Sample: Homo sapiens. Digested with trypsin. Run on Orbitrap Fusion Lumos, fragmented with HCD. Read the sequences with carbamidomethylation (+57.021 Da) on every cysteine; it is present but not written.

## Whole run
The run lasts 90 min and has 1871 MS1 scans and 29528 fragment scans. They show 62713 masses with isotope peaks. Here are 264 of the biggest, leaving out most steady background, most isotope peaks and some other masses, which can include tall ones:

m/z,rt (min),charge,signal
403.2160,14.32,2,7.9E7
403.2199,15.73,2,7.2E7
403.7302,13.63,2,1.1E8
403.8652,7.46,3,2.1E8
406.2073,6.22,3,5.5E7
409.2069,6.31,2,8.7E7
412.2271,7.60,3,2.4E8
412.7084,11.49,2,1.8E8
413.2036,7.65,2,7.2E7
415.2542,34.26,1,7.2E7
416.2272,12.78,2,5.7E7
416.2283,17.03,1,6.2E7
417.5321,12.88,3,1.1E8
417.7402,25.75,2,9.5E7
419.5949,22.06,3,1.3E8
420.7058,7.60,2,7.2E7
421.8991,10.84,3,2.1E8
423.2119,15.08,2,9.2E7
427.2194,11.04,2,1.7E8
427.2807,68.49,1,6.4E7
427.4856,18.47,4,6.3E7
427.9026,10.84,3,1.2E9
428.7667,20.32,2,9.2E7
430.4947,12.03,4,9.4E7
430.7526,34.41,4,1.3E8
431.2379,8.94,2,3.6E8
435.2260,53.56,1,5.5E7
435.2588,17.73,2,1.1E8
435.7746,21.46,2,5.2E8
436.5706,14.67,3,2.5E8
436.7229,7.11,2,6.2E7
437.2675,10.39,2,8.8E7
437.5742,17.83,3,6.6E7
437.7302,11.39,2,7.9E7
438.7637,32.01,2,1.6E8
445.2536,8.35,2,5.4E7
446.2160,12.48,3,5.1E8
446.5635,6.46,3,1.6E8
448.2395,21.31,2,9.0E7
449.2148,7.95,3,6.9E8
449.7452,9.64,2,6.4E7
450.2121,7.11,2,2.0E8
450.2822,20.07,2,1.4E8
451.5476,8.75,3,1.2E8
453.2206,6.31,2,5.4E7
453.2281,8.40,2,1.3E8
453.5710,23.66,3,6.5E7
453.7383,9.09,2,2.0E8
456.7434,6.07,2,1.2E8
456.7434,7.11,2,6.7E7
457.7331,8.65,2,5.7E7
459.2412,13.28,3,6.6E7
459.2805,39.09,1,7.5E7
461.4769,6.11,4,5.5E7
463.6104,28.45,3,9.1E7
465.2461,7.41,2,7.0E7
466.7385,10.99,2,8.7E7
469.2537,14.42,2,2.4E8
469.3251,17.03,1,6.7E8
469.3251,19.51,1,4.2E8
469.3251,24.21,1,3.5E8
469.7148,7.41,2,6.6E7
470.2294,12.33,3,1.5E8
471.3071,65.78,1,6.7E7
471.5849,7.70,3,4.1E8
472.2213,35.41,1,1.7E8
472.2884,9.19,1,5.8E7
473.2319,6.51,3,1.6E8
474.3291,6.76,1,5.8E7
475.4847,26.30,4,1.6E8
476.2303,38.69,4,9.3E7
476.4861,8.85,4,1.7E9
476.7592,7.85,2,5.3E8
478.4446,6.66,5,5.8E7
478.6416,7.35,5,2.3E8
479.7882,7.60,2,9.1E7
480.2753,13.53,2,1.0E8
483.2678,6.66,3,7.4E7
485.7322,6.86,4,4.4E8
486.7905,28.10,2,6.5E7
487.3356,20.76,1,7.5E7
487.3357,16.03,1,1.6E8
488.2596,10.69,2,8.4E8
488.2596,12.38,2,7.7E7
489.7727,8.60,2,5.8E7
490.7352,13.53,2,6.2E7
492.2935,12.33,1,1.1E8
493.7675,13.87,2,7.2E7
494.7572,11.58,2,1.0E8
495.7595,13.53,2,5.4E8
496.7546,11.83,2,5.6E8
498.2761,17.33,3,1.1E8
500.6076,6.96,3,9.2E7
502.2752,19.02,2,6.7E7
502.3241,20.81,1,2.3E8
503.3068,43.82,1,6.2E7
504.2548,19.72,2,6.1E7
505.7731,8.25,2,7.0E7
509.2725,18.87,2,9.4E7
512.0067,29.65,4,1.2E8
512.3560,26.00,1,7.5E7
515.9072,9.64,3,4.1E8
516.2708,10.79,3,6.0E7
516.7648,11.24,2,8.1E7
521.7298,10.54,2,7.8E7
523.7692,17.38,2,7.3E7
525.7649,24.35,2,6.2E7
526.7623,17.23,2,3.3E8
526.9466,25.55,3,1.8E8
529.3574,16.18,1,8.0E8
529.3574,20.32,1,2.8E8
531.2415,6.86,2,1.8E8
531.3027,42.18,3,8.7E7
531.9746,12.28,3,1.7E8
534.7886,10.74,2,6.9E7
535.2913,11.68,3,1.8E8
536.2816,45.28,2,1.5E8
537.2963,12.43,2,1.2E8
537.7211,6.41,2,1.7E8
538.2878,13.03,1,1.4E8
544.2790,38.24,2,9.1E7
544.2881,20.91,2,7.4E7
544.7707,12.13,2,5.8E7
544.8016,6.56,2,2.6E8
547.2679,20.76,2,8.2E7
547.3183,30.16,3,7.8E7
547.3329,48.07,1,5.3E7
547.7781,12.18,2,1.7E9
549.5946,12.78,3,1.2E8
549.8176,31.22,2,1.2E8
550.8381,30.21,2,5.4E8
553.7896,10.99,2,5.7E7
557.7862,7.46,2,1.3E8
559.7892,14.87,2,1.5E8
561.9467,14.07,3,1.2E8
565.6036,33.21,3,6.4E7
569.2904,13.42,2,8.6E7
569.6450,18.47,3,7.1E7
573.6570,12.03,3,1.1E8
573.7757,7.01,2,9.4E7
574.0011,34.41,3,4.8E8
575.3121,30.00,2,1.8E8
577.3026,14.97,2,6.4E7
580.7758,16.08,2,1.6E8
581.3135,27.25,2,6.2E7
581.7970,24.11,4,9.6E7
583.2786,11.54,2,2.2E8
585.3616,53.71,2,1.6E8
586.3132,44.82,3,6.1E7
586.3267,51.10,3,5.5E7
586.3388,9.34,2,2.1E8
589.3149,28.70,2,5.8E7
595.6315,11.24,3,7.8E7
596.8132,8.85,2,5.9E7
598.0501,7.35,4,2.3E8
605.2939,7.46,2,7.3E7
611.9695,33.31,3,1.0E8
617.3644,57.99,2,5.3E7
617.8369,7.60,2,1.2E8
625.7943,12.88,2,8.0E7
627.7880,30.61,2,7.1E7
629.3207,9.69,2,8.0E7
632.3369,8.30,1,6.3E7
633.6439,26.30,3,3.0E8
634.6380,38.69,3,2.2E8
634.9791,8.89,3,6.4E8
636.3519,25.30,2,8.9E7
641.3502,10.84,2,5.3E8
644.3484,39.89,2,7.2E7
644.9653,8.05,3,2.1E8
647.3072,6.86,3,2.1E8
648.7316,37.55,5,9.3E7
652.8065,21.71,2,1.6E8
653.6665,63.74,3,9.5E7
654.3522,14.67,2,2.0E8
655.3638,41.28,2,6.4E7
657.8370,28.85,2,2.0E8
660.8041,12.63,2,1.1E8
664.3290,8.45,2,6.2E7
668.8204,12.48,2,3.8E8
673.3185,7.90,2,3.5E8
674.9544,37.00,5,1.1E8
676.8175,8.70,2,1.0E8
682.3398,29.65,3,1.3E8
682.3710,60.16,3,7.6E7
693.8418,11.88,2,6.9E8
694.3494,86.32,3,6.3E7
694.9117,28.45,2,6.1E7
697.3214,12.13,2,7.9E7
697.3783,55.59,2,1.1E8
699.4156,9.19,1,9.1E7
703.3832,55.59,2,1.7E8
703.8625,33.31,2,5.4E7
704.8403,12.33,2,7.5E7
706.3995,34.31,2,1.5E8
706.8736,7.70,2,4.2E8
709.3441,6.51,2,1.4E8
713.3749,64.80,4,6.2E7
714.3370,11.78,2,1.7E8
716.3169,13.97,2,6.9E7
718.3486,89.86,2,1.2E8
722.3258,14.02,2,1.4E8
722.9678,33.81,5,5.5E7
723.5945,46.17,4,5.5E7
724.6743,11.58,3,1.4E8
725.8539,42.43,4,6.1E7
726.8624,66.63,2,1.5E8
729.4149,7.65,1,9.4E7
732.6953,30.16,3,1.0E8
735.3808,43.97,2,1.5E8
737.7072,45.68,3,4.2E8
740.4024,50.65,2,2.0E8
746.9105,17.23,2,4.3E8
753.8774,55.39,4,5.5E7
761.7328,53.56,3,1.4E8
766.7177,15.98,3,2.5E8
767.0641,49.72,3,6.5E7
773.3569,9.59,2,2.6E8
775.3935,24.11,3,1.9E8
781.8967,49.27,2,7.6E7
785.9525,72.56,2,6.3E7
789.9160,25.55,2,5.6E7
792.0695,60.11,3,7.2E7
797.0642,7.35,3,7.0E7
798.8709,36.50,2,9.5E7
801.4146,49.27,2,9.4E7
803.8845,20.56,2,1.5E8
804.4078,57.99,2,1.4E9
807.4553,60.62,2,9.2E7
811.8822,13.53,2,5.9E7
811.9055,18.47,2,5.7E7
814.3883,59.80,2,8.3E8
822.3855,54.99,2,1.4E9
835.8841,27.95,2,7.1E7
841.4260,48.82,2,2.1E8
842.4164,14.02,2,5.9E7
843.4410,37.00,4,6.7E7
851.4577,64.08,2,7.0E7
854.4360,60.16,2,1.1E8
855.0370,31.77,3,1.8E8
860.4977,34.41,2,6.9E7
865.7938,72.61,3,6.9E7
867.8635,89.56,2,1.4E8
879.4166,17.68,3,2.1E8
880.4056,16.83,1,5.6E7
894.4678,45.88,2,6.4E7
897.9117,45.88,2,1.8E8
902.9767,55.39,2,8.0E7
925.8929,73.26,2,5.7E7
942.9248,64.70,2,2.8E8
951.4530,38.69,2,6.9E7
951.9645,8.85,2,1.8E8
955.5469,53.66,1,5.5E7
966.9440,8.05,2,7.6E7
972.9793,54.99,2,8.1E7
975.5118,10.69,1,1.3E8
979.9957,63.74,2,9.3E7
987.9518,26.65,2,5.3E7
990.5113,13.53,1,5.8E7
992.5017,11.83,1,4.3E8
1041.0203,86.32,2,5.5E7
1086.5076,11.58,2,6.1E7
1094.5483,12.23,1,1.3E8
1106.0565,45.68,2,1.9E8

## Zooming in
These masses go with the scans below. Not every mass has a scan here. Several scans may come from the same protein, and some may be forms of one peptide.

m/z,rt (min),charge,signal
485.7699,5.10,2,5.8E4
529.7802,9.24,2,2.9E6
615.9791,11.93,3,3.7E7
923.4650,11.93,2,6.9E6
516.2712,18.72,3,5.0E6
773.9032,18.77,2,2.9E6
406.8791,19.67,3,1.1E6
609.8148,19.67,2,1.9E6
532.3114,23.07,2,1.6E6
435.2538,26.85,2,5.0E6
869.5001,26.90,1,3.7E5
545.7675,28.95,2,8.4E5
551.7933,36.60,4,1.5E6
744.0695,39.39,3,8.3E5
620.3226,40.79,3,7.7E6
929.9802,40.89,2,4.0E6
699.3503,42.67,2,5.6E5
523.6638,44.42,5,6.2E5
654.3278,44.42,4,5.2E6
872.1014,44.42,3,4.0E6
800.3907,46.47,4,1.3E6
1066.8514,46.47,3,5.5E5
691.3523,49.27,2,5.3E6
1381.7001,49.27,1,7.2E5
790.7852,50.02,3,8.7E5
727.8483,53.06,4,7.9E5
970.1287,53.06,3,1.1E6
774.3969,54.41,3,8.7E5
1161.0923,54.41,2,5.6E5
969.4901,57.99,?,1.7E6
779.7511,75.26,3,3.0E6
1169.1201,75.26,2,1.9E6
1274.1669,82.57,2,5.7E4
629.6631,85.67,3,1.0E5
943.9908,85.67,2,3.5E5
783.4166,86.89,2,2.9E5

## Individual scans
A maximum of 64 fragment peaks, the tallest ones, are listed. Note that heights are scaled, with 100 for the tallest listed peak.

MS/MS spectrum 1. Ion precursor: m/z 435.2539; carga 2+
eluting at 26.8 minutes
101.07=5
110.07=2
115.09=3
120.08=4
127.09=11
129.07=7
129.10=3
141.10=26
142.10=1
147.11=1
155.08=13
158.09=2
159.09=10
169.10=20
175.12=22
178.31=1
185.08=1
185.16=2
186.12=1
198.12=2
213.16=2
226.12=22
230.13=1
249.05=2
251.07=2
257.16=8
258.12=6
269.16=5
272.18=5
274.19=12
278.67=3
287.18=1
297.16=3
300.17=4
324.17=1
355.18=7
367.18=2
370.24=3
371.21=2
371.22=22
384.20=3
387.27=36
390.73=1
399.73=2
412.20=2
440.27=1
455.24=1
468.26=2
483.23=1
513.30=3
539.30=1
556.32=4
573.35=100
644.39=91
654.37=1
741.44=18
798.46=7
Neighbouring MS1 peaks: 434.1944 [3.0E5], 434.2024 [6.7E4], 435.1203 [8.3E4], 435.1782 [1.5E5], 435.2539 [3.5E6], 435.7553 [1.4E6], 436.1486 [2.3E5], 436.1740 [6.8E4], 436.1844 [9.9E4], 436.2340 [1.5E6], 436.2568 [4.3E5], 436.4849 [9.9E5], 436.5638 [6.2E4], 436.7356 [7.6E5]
Sequence: AGPAWIVR
Probability correct: 0.99
From: Microtubule-associated protein 6 (MAP6, Q96JE9)
Peak assignments: {"y1": 175.12, "y2": 274.19, "y3": 387.27, "y4": 573.35, "y4++": 287.18, "y5": 644.39, "y6": 741.44, "y6++": 371.22, "y7": 798.46, "y7++": 399.73, "b2": 129.07, "b3": 226.12, "b4": 297.16, "b5": 483.23, "y1-NH3": 158.09, "y2-NH3": 257.16, "y3-NH3": 370.24, "y4-NH3": 556.32, "y4-NH3++": 278.67, "a2": 101.07, "a3": 198.12, "a4": 269.16, "a5": 455.24, "internal GP-CO": 127.09, "internal PA-CO": 141.10, "internal GP": 155.08, "internal PA": 169.10, "internal IV-CO": 185.16, "internal IV": 213.16, "internal AW-CO": 230.13, "internal AW": 258.12, "internal WI-CO": 272.18, "internal WI": 300.17, "internal PAW": 355.18, "internal AWI": 371.21, "internal GPAW": 412.20, "internal PAWI": 468.26, "immonium W": 159.09}

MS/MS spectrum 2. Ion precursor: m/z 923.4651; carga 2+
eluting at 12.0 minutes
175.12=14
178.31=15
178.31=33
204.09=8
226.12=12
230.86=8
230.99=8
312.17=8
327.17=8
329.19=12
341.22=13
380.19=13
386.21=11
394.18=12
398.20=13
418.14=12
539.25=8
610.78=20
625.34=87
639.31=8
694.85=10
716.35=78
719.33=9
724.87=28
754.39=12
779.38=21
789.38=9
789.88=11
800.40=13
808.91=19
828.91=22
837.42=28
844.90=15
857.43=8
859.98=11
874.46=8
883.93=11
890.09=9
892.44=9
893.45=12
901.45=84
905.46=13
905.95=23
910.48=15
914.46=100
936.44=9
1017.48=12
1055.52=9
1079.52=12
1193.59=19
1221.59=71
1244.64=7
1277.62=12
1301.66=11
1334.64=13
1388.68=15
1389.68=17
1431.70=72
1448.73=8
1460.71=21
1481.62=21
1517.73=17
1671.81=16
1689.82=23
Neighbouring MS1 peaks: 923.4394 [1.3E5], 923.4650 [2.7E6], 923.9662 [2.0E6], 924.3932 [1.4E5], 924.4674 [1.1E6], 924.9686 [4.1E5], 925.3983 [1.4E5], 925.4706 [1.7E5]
Sequence: ATGPAPGPTGEREPAAGPGR
Probability correct: 0.99
From: Microtubule-associated protein 6 (MAP6, Q96JE9)
Peak assignments: {"y1": 175.12, "y3": 329.19, "y4": 386.21, "y7": 625.34, "y8": 754.39, "y9": 910.48, "y15": 1448.73, "y15++": 724.87, "y17++": 808.91, "y18++": 837.42, "b4": 327.17, "b5": 398.20, "b11": 936.44, "b13": 1221.59, "b15": 1389.68, "b16": 1460.71, "b17": 1517.73, "b19": 1671.81, "y3-NH3": 312.17, "y9-NH3": 893.45, "y11-NH3": 1079.52, "y13-NH3": 1277.62, "y13-NH3++": 639.31, "y14-NH3": 1334.64, "y15-NH3": 1431.70, "y15-NH3++": 716.35, "y17-NH3++": 800.40, "y18-NH3++": 828.91, "b5-H2O": 380.19, "a13": 1193.59, "prec-H2O++": 914.46, "internal GPA": 226.12, "internal PGPTGE": 539.25}

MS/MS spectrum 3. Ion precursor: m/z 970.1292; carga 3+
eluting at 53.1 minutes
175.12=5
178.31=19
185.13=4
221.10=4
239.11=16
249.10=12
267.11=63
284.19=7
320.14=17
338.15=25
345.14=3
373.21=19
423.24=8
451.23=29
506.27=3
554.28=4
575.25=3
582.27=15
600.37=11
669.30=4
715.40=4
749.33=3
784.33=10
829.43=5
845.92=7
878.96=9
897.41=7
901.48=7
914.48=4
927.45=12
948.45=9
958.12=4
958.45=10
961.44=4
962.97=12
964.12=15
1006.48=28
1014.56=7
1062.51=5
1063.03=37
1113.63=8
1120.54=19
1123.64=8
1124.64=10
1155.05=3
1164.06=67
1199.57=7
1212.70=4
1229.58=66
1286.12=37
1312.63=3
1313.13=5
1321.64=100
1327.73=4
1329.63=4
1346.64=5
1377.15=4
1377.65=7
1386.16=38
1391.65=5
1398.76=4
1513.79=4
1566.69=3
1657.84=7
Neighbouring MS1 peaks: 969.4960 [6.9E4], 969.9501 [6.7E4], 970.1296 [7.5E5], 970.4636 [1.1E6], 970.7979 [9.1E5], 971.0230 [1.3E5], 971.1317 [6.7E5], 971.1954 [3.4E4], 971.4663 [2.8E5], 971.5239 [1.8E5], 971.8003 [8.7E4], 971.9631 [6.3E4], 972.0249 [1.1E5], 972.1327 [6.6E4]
Sequence: HEALMSDLSAYGSSIQALREQAQSCR
Probability correct: 0.99
From: Spectrin alpha chain, non-erythrocytic 1 (SPTAN1, Q13813)
Peak assignments: {"y1": 175.12, "y6": 749.33, "y15++": 845.92, "y16++": 927.45, "y17++": 962.97, "y18++": 1006.48, "y19++": 1063.03, "y20++": 1120.54, "y21++": 1164.06, "y22++": 1229.58, "y23++": 1286.12, "y24++": 1321.64, "y25++": 1386.16, "b2": 267.11, "b3": 338.15, "b4": 451.23, "b5": 582.27, "b6": 669.30, "b7": 784.33, "b8": 897.41, "y11-NH3": 1329.63, "y21-H2O++": 1155.05, "y24-H2O++": 1312.63, "y24-NH3++": 1313.13, "y25-H2O++": 1377.15, "y25-NH3++": 1377.65, "b2-H2O": 249.10, "b3-H2O": 320.14, "a2": 239.11, "a4": 423.24, "a5": 554.28, "prec-H2O+++": 964.12, "internal AL": 185.13}

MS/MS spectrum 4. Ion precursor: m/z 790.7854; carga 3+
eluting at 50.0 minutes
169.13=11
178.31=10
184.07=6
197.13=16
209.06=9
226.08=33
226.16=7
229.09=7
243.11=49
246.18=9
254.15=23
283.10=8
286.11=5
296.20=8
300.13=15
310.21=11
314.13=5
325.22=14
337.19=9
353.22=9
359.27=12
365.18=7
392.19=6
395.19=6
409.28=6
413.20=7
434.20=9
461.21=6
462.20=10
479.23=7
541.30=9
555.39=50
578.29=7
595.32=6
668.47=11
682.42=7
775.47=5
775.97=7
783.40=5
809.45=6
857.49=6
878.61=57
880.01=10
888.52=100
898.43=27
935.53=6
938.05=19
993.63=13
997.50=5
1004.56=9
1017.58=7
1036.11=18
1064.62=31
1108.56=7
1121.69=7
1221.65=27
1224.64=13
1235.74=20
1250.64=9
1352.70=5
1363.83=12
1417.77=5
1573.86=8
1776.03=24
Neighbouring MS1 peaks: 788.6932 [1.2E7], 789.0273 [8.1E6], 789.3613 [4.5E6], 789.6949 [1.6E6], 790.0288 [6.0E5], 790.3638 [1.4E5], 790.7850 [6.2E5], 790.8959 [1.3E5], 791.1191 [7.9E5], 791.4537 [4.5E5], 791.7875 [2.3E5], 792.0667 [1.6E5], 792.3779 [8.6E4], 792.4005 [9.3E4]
Sequence: NQGPVVPESVKNQDPILPVLVK
Probability correct: 0.99
From: Microtubule-associated protein 6 (MAP6, Q96JE9)
Peak assignments: {"y2": 246.18, "y3": 359.27, "y5": 555.39, "y6": 668.47, "y8": 878.61, "y9": 993.63, "y10": 1121.69, "y11": 1235.74, "y12": 1363.83, "y12++": 682.42, "y14++": 775.47, "y16": 1776.03, "y16++": 888.52, "y17++": 938.05, "y19++": 1036.11, "y20++": 1064.62, "b2": 243.11, "b3": 300.13, "b6": 595.32, "y16-NH3++": 880.01, "b2-NH3": 226.08, "b3-NH3": 283.10, "b5-NH3": 479.23, "b6-NH3": 578.29, "internal PV-CO": 169.13, "internal PV": 197.13, "internal GPV": 254.15, "internal PVV": 296.20, "internal LPV": 310.21, "internal PES": 314.13, "internal GPVV": 353.22, "internal PVLV": 409.28, "internal VPES": 413.20, "internal PESVK": 541.30, "y14++ iso1": 775.97}

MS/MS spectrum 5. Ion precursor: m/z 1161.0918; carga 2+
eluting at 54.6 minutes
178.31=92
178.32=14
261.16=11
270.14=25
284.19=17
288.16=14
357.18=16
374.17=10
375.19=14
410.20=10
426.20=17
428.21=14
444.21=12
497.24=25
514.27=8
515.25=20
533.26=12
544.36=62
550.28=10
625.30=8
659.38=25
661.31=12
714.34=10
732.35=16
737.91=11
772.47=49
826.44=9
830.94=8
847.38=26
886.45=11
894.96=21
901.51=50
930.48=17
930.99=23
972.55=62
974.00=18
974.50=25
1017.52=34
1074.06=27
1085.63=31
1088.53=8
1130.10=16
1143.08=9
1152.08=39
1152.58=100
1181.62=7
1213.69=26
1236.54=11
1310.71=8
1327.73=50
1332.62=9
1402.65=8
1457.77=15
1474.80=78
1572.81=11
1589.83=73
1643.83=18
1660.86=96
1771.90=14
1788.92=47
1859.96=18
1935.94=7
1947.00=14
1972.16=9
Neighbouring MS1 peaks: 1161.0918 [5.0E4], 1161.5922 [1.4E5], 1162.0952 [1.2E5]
Sequence: SSLSSAQADFNQLAELDRQIK
Probability correct: 0.99
From: Spectrin alpha chain, non-erythrocytic 1 (SPTAN1, Q13813)
Peak assignments: {"y4": 544.36, "y5": 659.38, "y6": 772.47, "y7": 901.51, "y8": 972.55, "y9": 1085.63, "y10": 1213.69, "y11": 1327.73, "y12": 1474.80, "y12++": 737.91, "y13": 1589.83, "y14": 1660.86, "y14++": 830.94, "y15": 1788.92, "y15++": 894.96, "y16": 1859.96, "y16++": 930.48, "y17": 1947.00, "y17++": 974.00, "y18++": 1017.52, "y19++": 1074.06, "b3": 288.16, "b4": 375.19, "b6": 533.26, "b7": 661.31, "b8": 732.35, "b9": 847.38, "b12": 1236.54, "y11-NH3": 1310.71, "y12-NH3": 1457.77, "y13-NH3": 1572.81, "y14-NH3": 1643.83, "y15-NH3": 1771.90, "y15-NH3++": 886.45, "b3-H2O": 270.14, "b4-H2O": 357.18, "b5-H2O": 444.21, "b6-H2O": 515.25, "b8-H2O": 714.34, "b13-NH3": 1332.62, "b14-H2O": 1402.65, "prec-H2O++": 1152.08, "prec-NH3++": 1152.58, "internal SSAQ": 374.17, "y16++ iso1": 930.99, "y17++ iso1": 974.50}

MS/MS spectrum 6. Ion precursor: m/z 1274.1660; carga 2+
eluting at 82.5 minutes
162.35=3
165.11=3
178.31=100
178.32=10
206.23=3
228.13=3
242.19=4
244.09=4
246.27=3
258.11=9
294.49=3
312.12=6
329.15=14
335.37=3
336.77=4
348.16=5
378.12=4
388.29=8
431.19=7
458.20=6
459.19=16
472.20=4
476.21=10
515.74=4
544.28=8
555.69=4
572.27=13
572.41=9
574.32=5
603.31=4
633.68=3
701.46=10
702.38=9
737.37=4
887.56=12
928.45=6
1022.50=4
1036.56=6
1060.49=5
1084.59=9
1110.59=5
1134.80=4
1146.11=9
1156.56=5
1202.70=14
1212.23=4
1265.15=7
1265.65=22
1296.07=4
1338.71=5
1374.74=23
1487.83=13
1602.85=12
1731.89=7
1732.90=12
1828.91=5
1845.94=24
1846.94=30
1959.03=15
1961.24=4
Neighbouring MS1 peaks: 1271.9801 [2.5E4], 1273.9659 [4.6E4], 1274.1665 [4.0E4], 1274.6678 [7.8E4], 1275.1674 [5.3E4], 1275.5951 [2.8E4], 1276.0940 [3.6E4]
Sequence: QEAFLLNEDLGDSLDSVEALLKK
Probability correct: 0.99
From: Spectrin alpha chain, non-erythrocytic 1 (SPTAN1, Q13813)
Peak assignments: {"y3": 388.29, "y5": 572.41, "y6": 701.46, "y8": 887.56, "y11": 1202.70, "y13": 1374.74, "y14": 1487.83, "y15": 1602.85, "y16": 1731.89, "y17": 1845.94, "y18": 1959.03, "y19++": 1036.56, "b2": 258.11, "b3": 329.15, "b4": 476.21, "b6": 702.38, "b9": 1060.49, "y17-NH3": 1828.91, "b3-NH3": 312.12, "b4-H2O": 458.20, "b4-NH3": 459.19, "b5-NH3": 572.27, "b8-NH3": 928.45, "b10-NH3": 1156.56, "prec-H2O++": 1265.15, "prec-NH3++": 1265.65, "internal LN": 228.13, "internal LK": 242.19, "internal NE": 244.09, "internal EAF": 348.16, "internal LNED": 472.20, "y16 iso1": 1732.90, "y17 iso1": 1846.94}

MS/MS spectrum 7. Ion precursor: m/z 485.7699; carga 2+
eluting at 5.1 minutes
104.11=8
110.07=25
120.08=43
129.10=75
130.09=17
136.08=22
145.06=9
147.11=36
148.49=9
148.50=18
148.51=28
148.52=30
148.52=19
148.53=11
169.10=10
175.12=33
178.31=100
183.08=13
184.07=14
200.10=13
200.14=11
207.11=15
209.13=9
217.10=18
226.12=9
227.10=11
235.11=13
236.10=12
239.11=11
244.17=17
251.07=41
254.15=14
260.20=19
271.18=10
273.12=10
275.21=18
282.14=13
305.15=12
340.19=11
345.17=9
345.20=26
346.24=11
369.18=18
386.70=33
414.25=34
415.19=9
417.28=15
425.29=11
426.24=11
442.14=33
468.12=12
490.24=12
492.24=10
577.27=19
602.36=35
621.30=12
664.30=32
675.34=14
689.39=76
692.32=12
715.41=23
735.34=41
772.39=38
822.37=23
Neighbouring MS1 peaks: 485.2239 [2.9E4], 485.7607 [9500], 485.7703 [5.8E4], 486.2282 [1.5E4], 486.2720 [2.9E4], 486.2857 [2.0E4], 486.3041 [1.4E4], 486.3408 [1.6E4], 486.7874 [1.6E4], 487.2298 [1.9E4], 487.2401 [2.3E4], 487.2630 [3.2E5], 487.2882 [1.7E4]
Sequence: [Gln->pyro-Glu]-QAVSGQAAKK
Probability correct: 0.99
From: Microtubule-associated protein 6 (MAP6, Q96JE9)
Peak assignments: {"y1": 147.11, "y2": 275.21, "y3": 346.24, "y4": 417.28, "y6": 602.36, "y7": 689.39, "y7++": 345.20, "b2": 183.08, "b3": 282.14, "b4": 369.18, "y1-H2O": 129.10, "y1-NH3": 130.09, "a3": 254.15, "internal AAK": 271.18, "internal SGQ": 273.12}

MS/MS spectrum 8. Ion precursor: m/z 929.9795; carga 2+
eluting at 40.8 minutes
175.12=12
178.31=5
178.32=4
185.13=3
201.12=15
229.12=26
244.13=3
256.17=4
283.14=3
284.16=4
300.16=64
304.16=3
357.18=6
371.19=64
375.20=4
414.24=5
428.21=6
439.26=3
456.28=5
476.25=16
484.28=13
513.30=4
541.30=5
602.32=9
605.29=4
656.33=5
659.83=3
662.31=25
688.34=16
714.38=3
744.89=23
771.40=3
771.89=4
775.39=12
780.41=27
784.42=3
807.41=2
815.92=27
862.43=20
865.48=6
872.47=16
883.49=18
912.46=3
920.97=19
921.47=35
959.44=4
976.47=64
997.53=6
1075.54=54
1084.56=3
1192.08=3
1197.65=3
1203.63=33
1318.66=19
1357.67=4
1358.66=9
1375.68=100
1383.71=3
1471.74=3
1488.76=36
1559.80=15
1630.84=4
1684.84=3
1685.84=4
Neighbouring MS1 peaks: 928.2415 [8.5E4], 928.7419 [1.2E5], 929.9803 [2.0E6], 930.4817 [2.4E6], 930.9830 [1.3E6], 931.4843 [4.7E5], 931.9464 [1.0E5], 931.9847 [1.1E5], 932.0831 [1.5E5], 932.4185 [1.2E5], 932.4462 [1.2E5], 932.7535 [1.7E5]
Sequence: DLAALGDKVNSLGETAER
Probability correct: 0.99
From: Spectrin alpha chain, non-erythrocytic 1 (SPTAN1, Q13813)
Peak assignments: {"y1": 175.12, "y2": 304.16, "y3": 375.20, "y4": 476.25, "y5": 605.29, "y6": 662.31, "y7": 775.39, "y8": 862.43, "y9": 976.47, "y10": 1075.54, "y11": 1203.63, "y11++": 602.32, "y12": 1318.66, "y12++": 659.83, "y13": 1375.68, "y13++": 688.34, "y14": 1488.76, "y14++": 744.89, "y15": 1559.80, "y15++": 780.41, "y16": 1630.84, "y16++": 815.92, "y17++": 872.47, "b2": 229.12, "b3": 300.16, "b4": 371.19, "b5": 484.28, "b6": 541.30, "b7": 656.33, "b8": 784.42, "b9": 883.49, "b10": 997.53, "b11": 1084.56, "b12": 1197.65, "b14": 1383.71, "b17": 1684.84, "y9-NH3": 959.44, "y13-H2O": 1357.67, "y13-NH3": 1358.66, "y14-NH3": 1471.74, "y15-H2O++": 771.40, "y15-NH3++": 771.89, "y16-NH3++": 807.41, "b9-H2O": 865.48, "a2": 201.12, "a5": 456.28, "a6": 513.30, "prec-H2O++": 920.97, "prec-NH3++": 921.47, "internal LA": 185.13, "internal DK": 244.13, "internal LAA": 256.17, "internal ALGD": 357.18, "internal LGDK": 414.24, "b17 iso1": 1685.84}

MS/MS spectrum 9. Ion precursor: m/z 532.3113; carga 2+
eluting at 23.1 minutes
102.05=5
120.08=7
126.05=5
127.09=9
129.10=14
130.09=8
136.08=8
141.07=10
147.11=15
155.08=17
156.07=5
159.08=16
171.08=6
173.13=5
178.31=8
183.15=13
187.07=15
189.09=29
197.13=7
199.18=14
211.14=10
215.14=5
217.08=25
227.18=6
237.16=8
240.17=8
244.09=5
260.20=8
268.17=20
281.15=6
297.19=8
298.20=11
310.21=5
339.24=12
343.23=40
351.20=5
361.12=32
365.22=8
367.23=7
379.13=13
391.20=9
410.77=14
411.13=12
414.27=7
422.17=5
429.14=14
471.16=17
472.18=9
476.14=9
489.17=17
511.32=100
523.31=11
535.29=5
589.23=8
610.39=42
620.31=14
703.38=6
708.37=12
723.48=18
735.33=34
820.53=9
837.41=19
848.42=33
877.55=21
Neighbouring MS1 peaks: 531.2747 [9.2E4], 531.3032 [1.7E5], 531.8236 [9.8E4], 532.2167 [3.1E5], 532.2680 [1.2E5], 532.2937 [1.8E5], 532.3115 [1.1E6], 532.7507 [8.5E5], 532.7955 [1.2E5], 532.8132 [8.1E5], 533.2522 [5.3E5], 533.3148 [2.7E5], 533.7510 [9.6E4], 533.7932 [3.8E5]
Sequence: GEGPIVPAPVK
Probability correct: 0.99
From: Microtubule-associated protein 6 (MAP6, Q96JE9)
Peak assignments: {"y1": 147.11, "y3": 343.23, "y4": 414.27, "y5": 511.32, "y6": 610.39, "y7": 723.48, "y8": 820.53, "y8++": 410.77, "y9": 877.55, "b2": 187.07, "b3": 244.09, "y1-H2O": 129.10, "y1-NH3": 130.09, "b6-H2O": 535.29, "b8-H2O": 703.38, "a2": 159.08, "prec-H2O++": 523.31, "internal GPI": 268.17, "internal PIV": 310.21, "internal VPAP": 365.22, "internal GPIV": 367.23, "immonium E": 102.05}

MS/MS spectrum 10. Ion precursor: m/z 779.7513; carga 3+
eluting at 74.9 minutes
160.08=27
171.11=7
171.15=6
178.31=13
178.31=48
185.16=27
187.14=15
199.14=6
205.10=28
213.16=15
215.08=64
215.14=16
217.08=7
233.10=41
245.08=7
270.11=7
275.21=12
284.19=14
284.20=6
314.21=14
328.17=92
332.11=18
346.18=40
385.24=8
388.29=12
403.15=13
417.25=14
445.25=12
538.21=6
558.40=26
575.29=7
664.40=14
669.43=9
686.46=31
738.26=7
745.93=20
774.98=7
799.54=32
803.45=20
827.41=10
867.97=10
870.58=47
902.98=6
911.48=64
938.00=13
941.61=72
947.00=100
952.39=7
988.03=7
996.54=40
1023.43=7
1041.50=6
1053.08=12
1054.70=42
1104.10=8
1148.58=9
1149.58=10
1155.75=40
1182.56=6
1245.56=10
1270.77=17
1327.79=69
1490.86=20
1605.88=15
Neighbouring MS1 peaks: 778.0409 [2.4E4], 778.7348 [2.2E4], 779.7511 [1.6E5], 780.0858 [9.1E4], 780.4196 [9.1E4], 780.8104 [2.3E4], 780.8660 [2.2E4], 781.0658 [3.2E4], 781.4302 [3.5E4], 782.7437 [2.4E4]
Sequence: MTLVASEDYGDTLAAIQGLLKK
Probability correct: 0.99
From: Spectrin alpha chain, non-erythrocytic 1 (SPTAN1, Q13813)
Peak assignments: {"y2": 275.21, "y3": 388.29, "y5": 558.40, "y6": 686.46, "y7": 799.54, "y8": 870.58, "y9": 941.61, "y10": 1054.70, "y11": 1155.75, "y12": 1270.77, "y13": 1327.79, "y13++": 664.40, "y14": 1490.86, "y14++": 745.93, "y15": 1605.88, "y15++": 803.45, "y16++": 867.97, "y17++": 911.48, "y18++": 947.00, "y19++": 996.54, "y20++": 1053.08, "b2": 233.10, "b3": 346.18, "b4": 445.25, "y6-NH3": 669.43, "y18-H2O++": 938.00, "y19-NH3++": 988.03, "b2-H2O": 215.08, "b3-H2O": 328.17, "a2": 205.10, "a4": 417.25, "internal VA": 171.11, "internal LV-CO": 185.16, "internal TL-CO": 187.14, "internal LV": 213.16, "internal TL": 215.14, "internal SE": 217.08, "internal ED": 245.08, "internal LVA": 284.20, "internal TLV": 314.21, "internal SED": 332.11, "internal TLVA": 385.24, "internal ASED": 403.15}

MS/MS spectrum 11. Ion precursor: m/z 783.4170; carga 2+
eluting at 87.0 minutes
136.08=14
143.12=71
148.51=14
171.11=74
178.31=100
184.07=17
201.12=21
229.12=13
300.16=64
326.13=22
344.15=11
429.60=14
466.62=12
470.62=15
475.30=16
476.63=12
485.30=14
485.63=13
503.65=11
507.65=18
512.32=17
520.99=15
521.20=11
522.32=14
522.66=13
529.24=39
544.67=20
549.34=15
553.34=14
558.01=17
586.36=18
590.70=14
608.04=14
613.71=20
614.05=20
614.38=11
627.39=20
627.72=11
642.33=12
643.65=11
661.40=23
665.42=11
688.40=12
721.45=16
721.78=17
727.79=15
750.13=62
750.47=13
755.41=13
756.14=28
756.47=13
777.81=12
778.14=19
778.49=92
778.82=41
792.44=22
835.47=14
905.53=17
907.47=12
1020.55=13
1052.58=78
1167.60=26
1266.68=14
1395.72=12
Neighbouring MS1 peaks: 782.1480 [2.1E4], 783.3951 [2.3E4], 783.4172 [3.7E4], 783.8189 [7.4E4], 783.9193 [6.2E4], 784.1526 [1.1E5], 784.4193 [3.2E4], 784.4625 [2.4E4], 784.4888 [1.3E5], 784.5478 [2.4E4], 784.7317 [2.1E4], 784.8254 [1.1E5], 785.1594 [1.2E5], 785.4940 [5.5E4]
Sequence: AVEVDPSLLLHMLE
Probability correct: 0.99
From: Death domain-containing protein CRADD (CRADD, P78560)
Peak assignments: {"y4": 529.24, "y5": 642.33, "y6": 755.41, "y9": 1052.58, "y10": 1167.60, "y11": 1266.68, "y12": 1395.72, "b2": 171.11, "b3": 300.16, "a2": 143.12, "internal EVD-H2O": 326.13, "internal EVD": 344.15, "internal PSLLLH": 661.40}

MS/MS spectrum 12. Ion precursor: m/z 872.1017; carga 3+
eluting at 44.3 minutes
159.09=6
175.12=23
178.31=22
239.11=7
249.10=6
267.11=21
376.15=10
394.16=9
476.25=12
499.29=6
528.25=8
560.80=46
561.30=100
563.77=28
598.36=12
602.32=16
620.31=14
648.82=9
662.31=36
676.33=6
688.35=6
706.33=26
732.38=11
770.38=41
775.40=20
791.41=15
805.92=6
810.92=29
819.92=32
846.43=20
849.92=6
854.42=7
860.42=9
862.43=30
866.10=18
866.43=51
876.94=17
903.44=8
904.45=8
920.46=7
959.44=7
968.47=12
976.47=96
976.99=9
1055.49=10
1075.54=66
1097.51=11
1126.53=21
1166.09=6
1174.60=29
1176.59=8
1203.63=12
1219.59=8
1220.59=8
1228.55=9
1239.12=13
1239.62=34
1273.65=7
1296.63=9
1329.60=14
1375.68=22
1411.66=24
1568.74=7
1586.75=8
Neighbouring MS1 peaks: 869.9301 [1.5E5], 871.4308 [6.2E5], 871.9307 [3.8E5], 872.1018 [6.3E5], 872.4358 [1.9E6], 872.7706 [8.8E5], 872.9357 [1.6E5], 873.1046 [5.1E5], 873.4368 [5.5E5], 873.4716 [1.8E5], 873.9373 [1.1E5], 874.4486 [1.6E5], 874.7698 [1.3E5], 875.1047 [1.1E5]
Against scan 8, the neutral mass is about 755.34 Da heavier. Shared peaks include scan 8's y7, y8, y9, y10, y11, y11++, y13 and y13++. Shifted by that mass: that scan's b3 to 1055.49 (b9 here), b4 to 1126.53 (b10 here), b5 to 1239.62 (b11 here), b6 to 1296.63 (b12 here), b7 to 1411.66 (b13 here).
Sequence: HEGFERDLAALGDKVNSLGETAER
Probability correct: 0.99
From: Spectrin alpha chain, non-erythrocytic 1 (SPTAN1, Q13813)
Peak assignments: {"y1": 175.12, "y4": 476.25, "y6": 662.31, "y7": 775.40, "y8": 862.43, "y9": 976.47, "y10": 1075.54, "y11": 1203.63, "y11++": 602.32, "y13": 1375.68, "y13++": 688.35, "y22++": 1174.60, "y23++": 1239.12, "b2": 267.11, "b9": 1055.49, "b9++": 528.25, "b10": 1126.53, "b10++": 563.77, "b11": 1239.62, "b11++": 620.31, "b12": 1296.63, "b12++": 648.82, "b13": 1411.66, "b13++": 706.33, "b14++": 770.38, "b15++": 819.92, "b16++": 876.94, "b17++": 920.46, "b18++": 976.99, "b23++": 1220.59, "y9-NH3": 959.44, "y22-NH3++": 1166.09, "b2-H2O": 249.10, "b15-H2O++": 810.92, "b18-NH3++": 968.47, "a2": 239.11, "prec-H2O+++": 866.10, "prec-NH3+++": 866.43}

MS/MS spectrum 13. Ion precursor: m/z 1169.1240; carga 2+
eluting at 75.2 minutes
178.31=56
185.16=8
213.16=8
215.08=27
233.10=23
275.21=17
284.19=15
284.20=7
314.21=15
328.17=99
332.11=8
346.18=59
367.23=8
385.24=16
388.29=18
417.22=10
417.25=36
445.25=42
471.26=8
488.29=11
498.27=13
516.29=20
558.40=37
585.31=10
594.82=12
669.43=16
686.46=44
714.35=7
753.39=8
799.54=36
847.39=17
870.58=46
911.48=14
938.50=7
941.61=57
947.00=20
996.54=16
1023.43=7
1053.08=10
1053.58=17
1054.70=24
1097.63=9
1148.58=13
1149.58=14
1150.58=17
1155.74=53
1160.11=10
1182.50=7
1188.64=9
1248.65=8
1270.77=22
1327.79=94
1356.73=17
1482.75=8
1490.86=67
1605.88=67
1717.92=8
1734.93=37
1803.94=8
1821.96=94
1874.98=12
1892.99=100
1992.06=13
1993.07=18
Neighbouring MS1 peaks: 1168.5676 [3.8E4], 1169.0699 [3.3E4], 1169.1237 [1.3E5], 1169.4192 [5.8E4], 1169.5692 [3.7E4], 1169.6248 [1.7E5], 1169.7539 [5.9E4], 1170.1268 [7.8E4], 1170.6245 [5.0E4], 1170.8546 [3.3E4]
The same neutral mass as scan 10, at another charge and at about the same time. Shared peaks include that scan's y12, y13, y14, y15, y17++, y18++, y19++ and y20++.
Sequence: MTLVASEDYGDTLAAIQGLLKK
Probability correct: 0.99
From: Spectrin alpha chain, non-erythrocytic 1 (SPTAN1, Q13813)
Peak assignments: {"y2": 275.21, "y3": 388.29, "y5": 558.40, "y6": 686.46, "y7": 799.54, "y8": 870.58, "y9": 941.61, "y10": 1054.70, "y11": 1155.74, "y12": 1270.77, "y13": 1327.79, "y14": 1490.86, "y15": 1605.88, "y16": 1734.93, "y17": 1821.96, "y17++": 911.48, "y18": 1892.99, "y18++": 947.00, "y19": 1992.06, "y19++": 996.54, "y20++": 1053.08, "b2": 233.10, "b3": 346.18, "b4": 445.25, "b5": 516.29, "b8": 847.39, "b11": 1182.50, "y6-NH3": 669.43, "y17-H2O": 1803.94, "y18-H2O": 1874.98, "b2-H2O": 215.08, "b3-H2O": 328.17, "b5-H2O": 498.27, "b6-H2O": 585.31, "b7-H2O": 714.35, "a4": 417.25, "a5": 488.29, "prec-H2O++": 1160.11, "internal LV-CO": 185.16, "internal LV": 213.16, "internal LVA": 284.20, "internal TLV": 314.21, "internal SED": 332.11, "internal TLVA": 385.24, "y20++ iso1": 1053.58, "y19 iso1": 1993.07}

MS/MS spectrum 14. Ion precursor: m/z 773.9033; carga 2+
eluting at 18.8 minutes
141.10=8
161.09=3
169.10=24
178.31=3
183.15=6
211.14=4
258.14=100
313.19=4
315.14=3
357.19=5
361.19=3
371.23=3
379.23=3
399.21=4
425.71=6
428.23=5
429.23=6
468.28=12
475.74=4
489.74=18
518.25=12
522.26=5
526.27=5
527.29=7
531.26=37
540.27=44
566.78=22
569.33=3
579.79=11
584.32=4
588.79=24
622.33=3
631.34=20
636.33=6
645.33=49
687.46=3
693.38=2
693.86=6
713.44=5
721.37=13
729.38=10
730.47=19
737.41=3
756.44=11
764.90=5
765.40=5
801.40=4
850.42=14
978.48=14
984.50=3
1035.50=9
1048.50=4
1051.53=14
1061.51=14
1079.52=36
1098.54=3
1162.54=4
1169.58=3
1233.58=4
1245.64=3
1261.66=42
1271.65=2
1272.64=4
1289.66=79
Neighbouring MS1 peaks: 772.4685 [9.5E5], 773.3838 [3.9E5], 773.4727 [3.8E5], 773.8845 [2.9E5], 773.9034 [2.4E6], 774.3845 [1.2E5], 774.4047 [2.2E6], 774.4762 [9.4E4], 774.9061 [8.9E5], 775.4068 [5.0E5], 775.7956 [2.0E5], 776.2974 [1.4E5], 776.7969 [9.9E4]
Sequence: RAEGLGHEQTPLPAA
Probability correct: 0.99
From: Microtubule-associated protein 6 (MAP6, Q96JE9)
Peak assignments: {"y2": 161.09, "y3": 258.14, "y4": 371.23, "y5": 468.28, "y6": 569.33, "b3": 357.19, "b5": 527.29, "b6": 584.32, "b7": 721.37, "b7++": 361.19, "b8": 850.42, "b8++": 425.71, "b9": 978.48, "b9++": 489.74, "b10": 1079.52, "b10++": 540.27, "b11++": 588.79, "b12": 1289.66, "b12++": 645.33, "b13++": 693.86, "b14++": 729.38, "b10-H2O": 1061.51, "b10-H2O++": 531.26, "b11-H2O++": 579.79, "b12-H2O": 1271.65, "b12-NH3": 1272.64, "b12-H2O++": 636.33, "a7": 693.38, "a10": 1051.53, "a12": 1261.66, "prec-H2O++": 764.90, "prec-NH3++": 765.40, "internal PA-CO": 141.10, "internal PA": 169.10, "internal PL-CO": 183.15, "internal PL": 211.14, "internal PLPA": 379.23}

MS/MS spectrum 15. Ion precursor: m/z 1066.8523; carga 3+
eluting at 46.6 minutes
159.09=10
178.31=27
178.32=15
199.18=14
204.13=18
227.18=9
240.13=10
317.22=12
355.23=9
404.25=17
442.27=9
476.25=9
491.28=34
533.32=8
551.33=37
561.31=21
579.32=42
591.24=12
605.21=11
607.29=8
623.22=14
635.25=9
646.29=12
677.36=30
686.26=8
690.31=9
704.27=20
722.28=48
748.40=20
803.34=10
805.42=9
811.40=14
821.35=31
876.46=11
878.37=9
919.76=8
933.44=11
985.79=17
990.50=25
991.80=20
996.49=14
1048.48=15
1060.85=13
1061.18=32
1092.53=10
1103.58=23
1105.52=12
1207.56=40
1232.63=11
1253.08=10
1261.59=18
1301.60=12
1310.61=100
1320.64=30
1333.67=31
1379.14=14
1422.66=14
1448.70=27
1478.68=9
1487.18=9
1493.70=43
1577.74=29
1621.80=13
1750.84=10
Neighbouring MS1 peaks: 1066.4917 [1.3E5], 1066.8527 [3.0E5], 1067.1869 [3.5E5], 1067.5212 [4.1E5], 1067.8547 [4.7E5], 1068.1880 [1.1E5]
Sequence: LIQSHPESAEDLQEKCTELNQAWSSLGK
Probability correct: 0.99
From: Spectrin alpha chain, non-erythrocytic 1 (SPTAN1, Q13813)
Peak assignments: {"y2": 204.13, "y3": 317.22, "y4": 404.25, "y5": 491.28, "y6": 677.36, "y7": 748.40, "y8": 876.46, "y9": 990.50, "y10": 1103.58, "y11": 1232.63, "y12": 1333.67, "y13": 1493.70, "y14": 1621.80, "y14++": 811.40, "y15": 1750.84, "y17++": 996.49, "y23++": 1310.61, "y24++": 1379.14, "y25++": 1422.66, "b2": 227.18, "b3": 355.23, "b4": 442.27, "b5": 579.32, "b7": 805.42, "b10": 1092.53, "b11": 1207.56, "b12": 1320.64, "b13": 1448.70, "b14": 1577.74, "b16++": 933.44, "b18++": 1048.48, "b22++": 1261.59, "y23-H2O++": 1301.60, "b5-H2O": 561.31, "b22-NH3++": 1253.08, "a2": 199.18, "a5": 551.33, "prec-H2O+++": 1060.85, "prec-NH3+++": 1061.18, "immonium W": 159.09}

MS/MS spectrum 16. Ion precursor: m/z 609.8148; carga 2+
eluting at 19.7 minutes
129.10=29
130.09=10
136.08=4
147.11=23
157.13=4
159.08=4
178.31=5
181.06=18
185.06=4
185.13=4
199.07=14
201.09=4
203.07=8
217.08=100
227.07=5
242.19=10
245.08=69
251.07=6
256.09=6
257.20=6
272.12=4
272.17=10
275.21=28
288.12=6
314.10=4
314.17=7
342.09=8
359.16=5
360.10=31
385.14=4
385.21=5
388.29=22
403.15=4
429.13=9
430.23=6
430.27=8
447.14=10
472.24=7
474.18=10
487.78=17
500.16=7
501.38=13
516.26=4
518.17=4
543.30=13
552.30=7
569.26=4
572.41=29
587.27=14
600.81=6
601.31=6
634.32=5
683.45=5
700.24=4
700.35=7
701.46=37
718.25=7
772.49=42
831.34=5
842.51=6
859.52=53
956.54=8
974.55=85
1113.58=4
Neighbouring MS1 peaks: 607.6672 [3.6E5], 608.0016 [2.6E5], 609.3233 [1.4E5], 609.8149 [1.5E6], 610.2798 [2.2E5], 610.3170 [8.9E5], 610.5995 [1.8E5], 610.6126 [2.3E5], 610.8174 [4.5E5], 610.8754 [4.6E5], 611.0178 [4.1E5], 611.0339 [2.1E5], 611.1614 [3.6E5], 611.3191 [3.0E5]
Sequence: DEDSAEALLKK
Probability correct: 0.99
From: Spectrin alpha chain, non-erythrocytic 1 (SPTAN1, Q13813)
Peak assignments: {"y1": 147.11, "y2": 275.21, "y3": 388.29, "y4": 501.38, "y5": 572.41, "y6": 701.46, "y7": 772.49, "y8": 859.52, "y8++": 430.27, "y9": 974.55, "y9++": 487.78, "y10++": 552.30, "b2": 245.08, "b3": 360.10, "b4": 447.14, "b5": 518.17, "b7": 718.25, "b8": 831.34, "y1-H2O": 129.10, "y1-NH3": 130.09, "y2-H2O": 257.20, "y6-H2O": 683.45, "y9-H2O": 956.54, "y10-H2O++": 543.30, "b2-H2O": 227.07, "b3-H2O": 342.09, "b4-H2O": 429.13, "b5-H2O": 500.16, "b7-H2O": 700.24, "a2": 217.08, "prec-H2O++": 600.81, "internal AL-CO": 157.13, "internal SA": 159.08, "internal DS-H2O": 185.06, "internal AL": 185.13, "internal AE": 201.09, "internal DS": 203.07, "internal LK": 242.19, "internal AEA": 272.12, "internal SAE": 288.12, "internal EAL": 314.17, "internal SAEA": 359.16, "internal AEAL": 385.21, "internal EDSA": 403.15, "prec-H2O++ iso1": 601.31}

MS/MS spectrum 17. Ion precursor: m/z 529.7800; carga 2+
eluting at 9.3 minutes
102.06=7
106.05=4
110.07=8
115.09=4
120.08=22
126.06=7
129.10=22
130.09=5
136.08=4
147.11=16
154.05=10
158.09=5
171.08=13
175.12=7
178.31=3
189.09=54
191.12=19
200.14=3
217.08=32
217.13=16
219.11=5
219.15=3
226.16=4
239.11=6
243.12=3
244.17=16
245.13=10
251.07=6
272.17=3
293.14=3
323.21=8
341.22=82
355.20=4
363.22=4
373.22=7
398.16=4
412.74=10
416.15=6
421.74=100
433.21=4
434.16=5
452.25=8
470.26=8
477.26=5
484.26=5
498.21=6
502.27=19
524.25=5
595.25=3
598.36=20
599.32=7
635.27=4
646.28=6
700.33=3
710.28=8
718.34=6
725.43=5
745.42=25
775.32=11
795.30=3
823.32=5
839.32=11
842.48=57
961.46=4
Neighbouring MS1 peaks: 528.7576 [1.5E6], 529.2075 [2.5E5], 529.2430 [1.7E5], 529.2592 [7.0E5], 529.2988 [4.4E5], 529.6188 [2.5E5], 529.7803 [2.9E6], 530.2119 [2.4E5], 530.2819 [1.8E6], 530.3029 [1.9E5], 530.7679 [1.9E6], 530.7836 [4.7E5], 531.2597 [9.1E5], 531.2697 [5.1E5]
Sequence: SEPFKEPPK
Probability correct: 0.99
From: Microtubule-associated protein 6 (MAP6, Q96JE9)
Peak assignments: {"y1": 147.11, "y2": 244.17, "y3": 341.22, "y4": 470.26, "y5": 598.36, "y6": 745.42, "y7": 842.48, "y7++": 421.74, "b2": 217.08, "b6": 718.34, "y1-H2O": 129.10, "y1-NH3": 130.09, "y2-H2O": 226.16, "y3-H2O": 323.21, "y4-H2O": 452.25, "y7-H2O++": 412.74, "y8-H2O++": 477.26, "b6-H2O": 700.33, "a2": 189.09, "internal PF-CO": 217.13, "internal PF": 245.13, "internal KEP": 355.20, "internal PFK": 373.22, "internal EPFK": 502.27, "internal PFKEP": 599.32, "immonium E": 102.06, "immonium F": 120.08}

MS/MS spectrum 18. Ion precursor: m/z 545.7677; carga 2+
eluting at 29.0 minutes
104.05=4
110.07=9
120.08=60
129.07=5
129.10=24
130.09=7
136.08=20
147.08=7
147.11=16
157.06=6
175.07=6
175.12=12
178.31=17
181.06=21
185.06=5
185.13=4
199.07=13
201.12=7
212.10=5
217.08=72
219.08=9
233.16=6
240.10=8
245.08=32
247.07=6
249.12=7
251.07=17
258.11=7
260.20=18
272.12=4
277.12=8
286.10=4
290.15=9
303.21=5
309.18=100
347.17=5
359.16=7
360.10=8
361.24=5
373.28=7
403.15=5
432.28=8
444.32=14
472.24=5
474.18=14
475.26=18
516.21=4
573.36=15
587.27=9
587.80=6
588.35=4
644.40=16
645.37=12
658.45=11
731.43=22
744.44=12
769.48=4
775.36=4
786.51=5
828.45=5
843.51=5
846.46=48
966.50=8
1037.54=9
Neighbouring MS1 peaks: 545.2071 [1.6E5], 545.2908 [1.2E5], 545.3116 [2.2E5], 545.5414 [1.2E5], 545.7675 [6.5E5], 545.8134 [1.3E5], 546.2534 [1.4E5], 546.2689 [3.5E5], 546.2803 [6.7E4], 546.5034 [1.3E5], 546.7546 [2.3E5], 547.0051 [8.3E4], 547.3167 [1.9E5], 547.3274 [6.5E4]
Relative to scan 16, this peptide measures about 128.09 Da lighter. Recurring here: that scan's b2, b3 and y1. Shifted by that mass: scan 16's y3 to 260.20 (y2 here), y4 to 373.28 (y3 here), y5 to 444.32 (y4 here), y6 to 573.36 (y5 here), y7 to 644.40 (y6 here).
Sequence: DEDSAEALLK
Probability correct: 0.99
From: Spectrin alpha chain, non-erythrocytic 1 (SPTAN1, Q13813)
Peak assignments: {"y1": 147.11, "y2": 260.20, "y3": 373.28, "y4": 444.32, "y5": 573.36, "y6": 644.40, "y7": 731.43, "y8": 846.46, "b2": 245.08, "b3": 360.10, "y1-H2O": 129.10, "y1-NH3": 130.09, "y8-H2O": 828.45, "a2": 217.08, "internal AEA": 272.12, "internal SAEA": 359.16, "internal EDSA": 403.15}
Likely co-fragmented peptide: QEFEVMEDHAGTYGLGDRK, 4+, precursor 546.25. Ions: b2 258.11, y2 303.21, y4 475.26, y5 588.35, y6 645.37, y9 966.50, y10 1037.54

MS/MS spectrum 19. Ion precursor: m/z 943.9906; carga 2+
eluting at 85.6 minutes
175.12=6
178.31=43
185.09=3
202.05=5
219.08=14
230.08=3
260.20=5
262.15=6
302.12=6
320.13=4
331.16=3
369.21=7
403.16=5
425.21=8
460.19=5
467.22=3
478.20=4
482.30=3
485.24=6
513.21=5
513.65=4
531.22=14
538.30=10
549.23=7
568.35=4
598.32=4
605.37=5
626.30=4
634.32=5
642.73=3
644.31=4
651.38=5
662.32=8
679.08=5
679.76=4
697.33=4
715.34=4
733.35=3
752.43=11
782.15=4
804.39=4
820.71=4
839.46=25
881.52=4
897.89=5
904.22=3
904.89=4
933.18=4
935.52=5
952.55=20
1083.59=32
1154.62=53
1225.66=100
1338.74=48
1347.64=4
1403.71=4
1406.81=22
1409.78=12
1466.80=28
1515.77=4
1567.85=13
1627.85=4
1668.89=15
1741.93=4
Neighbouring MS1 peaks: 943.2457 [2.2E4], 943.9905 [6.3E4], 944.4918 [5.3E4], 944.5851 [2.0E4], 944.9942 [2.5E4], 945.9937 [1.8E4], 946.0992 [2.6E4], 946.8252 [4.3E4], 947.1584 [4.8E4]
Sequence: AM[Oxidation]TTGAIAAMLSTILYSR
Probability correct: 0.99
From: Proteasome subunit beta type-1 (PSMB1, P20618)
Peak assignments: {"y1": 175.12, "y2": 262.15, "y3": 425.21, "y4": 538.30, "y5": 651.38, "y6": 752.43, "y7": 839.46, "y8": 952.55, "y9": 1083.59, "y10": 1154.62, "y11": 1225.66, "y12": 1338.74, "y13": 1409.78, "y14": 1466.80, "y15": 1567.85, "y16": 1668.89, "b2": 219.08, "b3": 320.13, "b5": 478.20, "b6": 549.23, "b7": 662.32, "b8": 733.35, "b9": 804.39, "y8-NH3": 935.52, "b3-H2O": 302.12, "b4-H2O": 403.16, "b5-H2O": 460.19, "b6-CH4SO": 485.24, "b6-H2O": 531.22, "b7-CH4SO": 598.32, "b7-H2O": 644.31, "b8-H2O": 715.34, "a7": 634.32, "internal TTGA": 331.16}

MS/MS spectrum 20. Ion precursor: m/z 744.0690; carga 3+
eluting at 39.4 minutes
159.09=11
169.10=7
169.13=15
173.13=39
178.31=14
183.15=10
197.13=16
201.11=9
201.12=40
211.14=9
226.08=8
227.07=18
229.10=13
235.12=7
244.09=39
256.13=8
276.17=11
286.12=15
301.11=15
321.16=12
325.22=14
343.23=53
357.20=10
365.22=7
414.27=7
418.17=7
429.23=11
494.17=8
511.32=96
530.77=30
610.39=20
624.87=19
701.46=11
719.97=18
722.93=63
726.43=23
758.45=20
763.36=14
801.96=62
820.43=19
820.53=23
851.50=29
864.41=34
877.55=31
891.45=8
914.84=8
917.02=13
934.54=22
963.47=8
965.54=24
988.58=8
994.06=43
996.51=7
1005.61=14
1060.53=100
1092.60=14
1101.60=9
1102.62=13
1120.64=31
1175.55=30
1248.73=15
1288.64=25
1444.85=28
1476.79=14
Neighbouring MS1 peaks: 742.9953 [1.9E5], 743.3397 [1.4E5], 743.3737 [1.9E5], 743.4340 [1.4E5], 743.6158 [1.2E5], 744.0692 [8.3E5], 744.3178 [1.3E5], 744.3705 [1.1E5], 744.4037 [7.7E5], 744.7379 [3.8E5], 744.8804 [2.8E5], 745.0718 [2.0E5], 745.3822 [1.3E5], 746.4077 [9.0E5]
Sequence: DQGPMVSAPVKDQGPIVPAPVK
Probability correct: 0.99
From: Microtubule-associated protein 6 (MAP6, Q96JE9)
Peak assignments: {"y3": 343.23, "y4": 414.27, "y5": 511.32, "y6": 610.39, "y8": 820.53, "y9": 877.55, "y10": 1005.61, "y11": 1120.64, "y12": 1248.73, "y12++": 624.87, "y14": 1444.85, "y14++": 722.93, "y15++": 758.45, "y16++": 801.96, "y17++": 851.50, "y18++": 917.02, "y19++": 965.54, "y20++": 994.06, "b2": 244.09, "b3": 301.11, "y3-H2O": 325.22, "y10-NH3": 988.58, "y11-H2O": 1102.62, "b2-H2O": 226.08, "b2-NH3": 227.07, "internal AP": 169.10, "internal PV-CO": 169.13, "internal PI-CO": 183.15, "internal PV": 197.13, "internal PM-CO": 201.11, "internal PI": 211.14, "internal PM": 229.10, "internal SAP": 256.13, "internal GPM": 286.12, "internal VPAP": 365.22}

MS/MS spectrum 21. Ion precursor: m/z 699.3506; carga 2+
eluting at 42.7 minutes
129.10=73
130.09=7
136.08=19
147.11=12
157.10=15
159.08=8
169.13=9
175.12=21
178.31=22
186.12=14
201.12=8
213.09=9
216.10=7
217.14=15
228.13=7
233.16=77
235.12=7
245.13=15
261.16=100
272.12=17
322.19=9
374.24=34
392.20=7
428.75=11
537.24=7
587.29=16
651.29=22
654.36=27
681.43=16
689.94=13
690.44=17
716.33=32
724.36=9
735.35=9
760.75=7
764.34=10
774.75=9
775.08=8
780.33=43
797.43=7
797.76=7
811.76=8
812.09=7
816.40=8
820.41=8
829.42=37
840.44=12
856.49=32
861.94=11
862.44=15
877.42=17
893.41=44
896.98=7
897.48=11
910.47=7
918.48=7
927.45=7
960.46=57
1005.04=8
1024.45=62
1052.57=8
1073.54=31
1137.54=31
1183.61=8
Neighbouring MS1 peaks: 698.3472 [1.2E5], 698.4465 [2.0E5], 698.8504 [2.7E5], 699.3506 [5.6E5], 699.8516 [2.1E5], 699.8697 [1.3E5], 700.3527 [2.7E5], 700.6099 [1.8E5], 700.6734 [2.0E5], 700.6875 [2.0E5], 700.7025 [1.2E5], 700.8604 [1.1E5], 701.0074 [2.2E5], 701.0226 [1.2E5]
Sequence: LFIMLENSQM[Oxidation]R
Probability correct: 0.99
From: Pentraxin-related protein PTX3 (PTX3, P26022)
Peak assignments: {"y1": 175.12, "y4": 537.24, "y5": 651.29, "y6": 780.33, "y7": 893.41, "y8": 1024.45, "y9": 1137.54, "b2": 261.16, "b3": 374.24, "y5-CH4SO": 587.29, "y6-CH4SO": 716.33, "y7-CH4SO": 829.42, "y8-CH4SO": 960.46, "y9-CH4SO": 1073.54, "a2": 233.16, "internal FIM": 392.20}

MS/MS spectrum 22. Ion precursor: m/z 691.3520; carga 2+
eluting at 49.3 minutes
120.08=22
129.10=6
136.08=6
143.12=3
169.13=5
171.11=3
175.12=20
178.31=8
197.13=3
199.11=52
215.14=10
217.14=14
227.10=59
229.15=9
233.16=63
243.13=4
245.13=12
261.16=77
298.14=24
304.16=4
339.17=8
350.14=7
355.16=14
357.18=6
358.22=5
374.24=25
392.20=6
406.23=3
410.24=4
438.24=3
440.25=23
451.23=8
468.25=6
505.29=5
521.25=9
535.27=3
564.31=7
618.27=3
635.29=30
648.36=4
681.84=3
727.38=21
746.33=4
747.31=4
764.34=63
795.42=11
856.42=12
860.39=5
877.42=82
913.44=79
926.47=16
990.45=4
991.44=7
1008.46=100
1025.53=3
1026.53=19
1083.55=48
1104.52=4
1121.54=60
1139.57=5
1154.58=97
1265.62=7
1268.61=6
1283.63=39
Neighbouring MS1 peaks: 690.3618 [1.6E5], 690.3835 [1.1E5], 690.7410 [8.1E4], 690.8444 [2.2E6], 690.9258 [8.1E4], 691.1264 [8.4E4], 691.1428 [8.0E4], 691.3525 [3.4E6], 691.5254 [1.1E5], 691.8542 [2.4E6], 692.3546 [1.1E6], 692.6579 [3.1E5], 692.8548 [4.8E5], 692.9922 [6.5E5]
Compared with scan 21, this peptide measures about 16.00 Da lighter. Recurring here: scan 21's b2, b3 and y1. Shifted by that mass: scan 21's y4 to 521.25, y5 to 635.29, y6 to 764.34, y7 to 877.42, y8 to 1008.46.
Sequence: LFIMLENSQMR
Probability correct: 0.99
From: Pentraxin-related protein PTX3 (PTX3, P26022)
Peak assignments: {"y1": 175.12, "y4": 521.25, "y5": 635.29, "y6": 764.34, "y7": 877.42, "y8": 1008.46, "y9": 1121.54, "y10": 1268.61, "b2": 261.16, "b3": 374.24, "b4": 505.29, "y5-NH3": 618.27, "y6-H2O": 746.33, "y6-NH3": 747.31, "y7-NH3": 860.39, "y8-H2O": 990.45, "y8-NH3": 991.44, "y9-NH3": 1104.52, "a2": 233.16, "internal LE-CO": 215.14, "internal IM-CO": 217.14, "internal LE": 243.13, "internal IM": 245.13, "internal LEN-H2O": 339.17, "internal LEN": 357.18, "internal IML": 358.22, "internal FIM": 392.20, "immonium F": 120.08}

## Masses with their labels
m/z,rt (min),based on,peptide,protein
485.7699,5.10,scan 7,[Gln->pyro-Glu]-QAVSGQAAKK,MAP6
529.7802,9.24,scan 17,SEPFKEPPK,MAP6
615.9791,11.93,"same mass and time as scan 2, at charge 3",ATGPAPGPTGEREPAAGPGR,MAP6
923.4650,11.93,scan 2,ATGPAPGPTGEREPAAGPGR,MAP6
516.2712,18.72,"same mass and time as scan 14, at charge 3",RAEGLGHEQTPLPAA,MAP6
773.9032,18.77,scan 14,RAEGLGHEQTPLPAA,MAP6
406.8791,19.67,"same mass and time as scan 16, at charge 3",DEDSAEALLKK,SPTAN1
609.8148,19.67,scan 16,DEDSAEALLKK,SPTAN1
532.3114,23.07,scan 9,GEGPIVPAPVK,MAP6
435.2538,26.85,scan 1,AGPAWIVR,MAP6
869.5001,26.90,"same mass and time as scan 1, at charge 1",AGPAWIVR,MAP6
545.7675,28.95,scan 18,DEDSAEALLK,SPTAN1
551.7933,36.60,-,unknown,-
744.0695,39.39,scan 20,DQGPMVSAPVKDQGPIVPAPVK,MAP6
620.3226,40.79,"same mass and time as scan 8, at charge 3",DLAALGDKVNSLGETAER,SPTAN1
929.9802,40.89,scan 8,DLAALGDKVNSLGETAER,SPTAN1
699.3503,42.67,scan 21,LFIMLENSQM[Oxidation]R,PTX3
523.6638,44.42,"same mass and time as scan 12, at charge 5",HEGFERDLAALGDKVNSLGETAER,SPTAN1
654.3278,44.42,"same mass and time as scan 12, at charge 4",HEGFERDLAALGDKVNSLGETAER,SPTAN1
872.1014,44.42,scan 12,HEGFERDLAALGDKVNSLGETAER,SPTAN1
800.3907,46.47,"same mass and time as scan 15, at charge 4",LIQSHPESAEDLQEKCTELNQAWSSLGK,SPTAN1
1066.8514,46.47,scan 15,LIQSHPESAEDLQEKCTELNQAWSSLGK,SPTAN1
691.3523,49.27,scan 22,LFIMLENSQMR,PTX3
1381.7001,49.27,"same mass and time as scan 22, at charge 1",LFIMLENSQMR,PTX3
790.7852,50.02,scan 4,NQGPVVPESVKNQDPILPVLVK,MAP6
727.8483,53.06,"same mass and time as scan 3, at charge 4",HEALMSDLSAYGSSIQALREQAQSCR,SPTAN1
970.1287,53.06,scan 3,HEALMSDLSAYGSSIQALREQAQSCR,SPTAN1
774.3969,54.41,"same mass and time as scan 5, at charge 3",SSLSSAQADFNQLAELDRQIK,SPTAN1
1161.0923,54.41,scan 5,SSLSSAQADFNQLAELDRQIK,SPTAN1
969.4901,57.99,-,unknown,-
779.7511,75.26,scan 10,MTLVASEDYGDTLAAIQGLLKK,SPTAN1
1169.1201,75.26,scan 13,MTLVASEDYGDTLAAIQGLLKK,SPTAN1
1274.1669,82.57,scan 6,QEAFLLNEDLGDSLDSVEALLKK,SPTAN1
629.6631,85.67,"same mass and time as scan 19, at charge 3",AM[Oxidation]TTGAIAAMLSTILYSR,PSMB1
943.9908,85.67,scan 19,AM[Oxidation]TTGAIAAMLSTILYSR,PSMB1
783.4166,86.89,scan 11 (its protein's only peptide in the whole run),AVEVDPSLLLHMLE,CRADD (rests on one peptide)

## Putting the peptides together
- Scans 1, 2, 4, 7, 9, 14, 17 and 20: 8 peptides of Microtubule-associated protein 6 (MAP6, Q96JE9). These scans cover residues 82-101, 242-264, 365-373, 401-410, 594-626 and 704-725 of its 813 residues.
- Scans 3, 5, 6, 8, 10, 12, 13, 15, 16 and 18: 9 peptides of Spectrin alpha chain, non-erythrocytic 1 (SPTAN1, Q13813). These scans cover residues 486-508, 921-957, 1275-1326, 1890-1911 and 2138-2158 of its 2472 residues.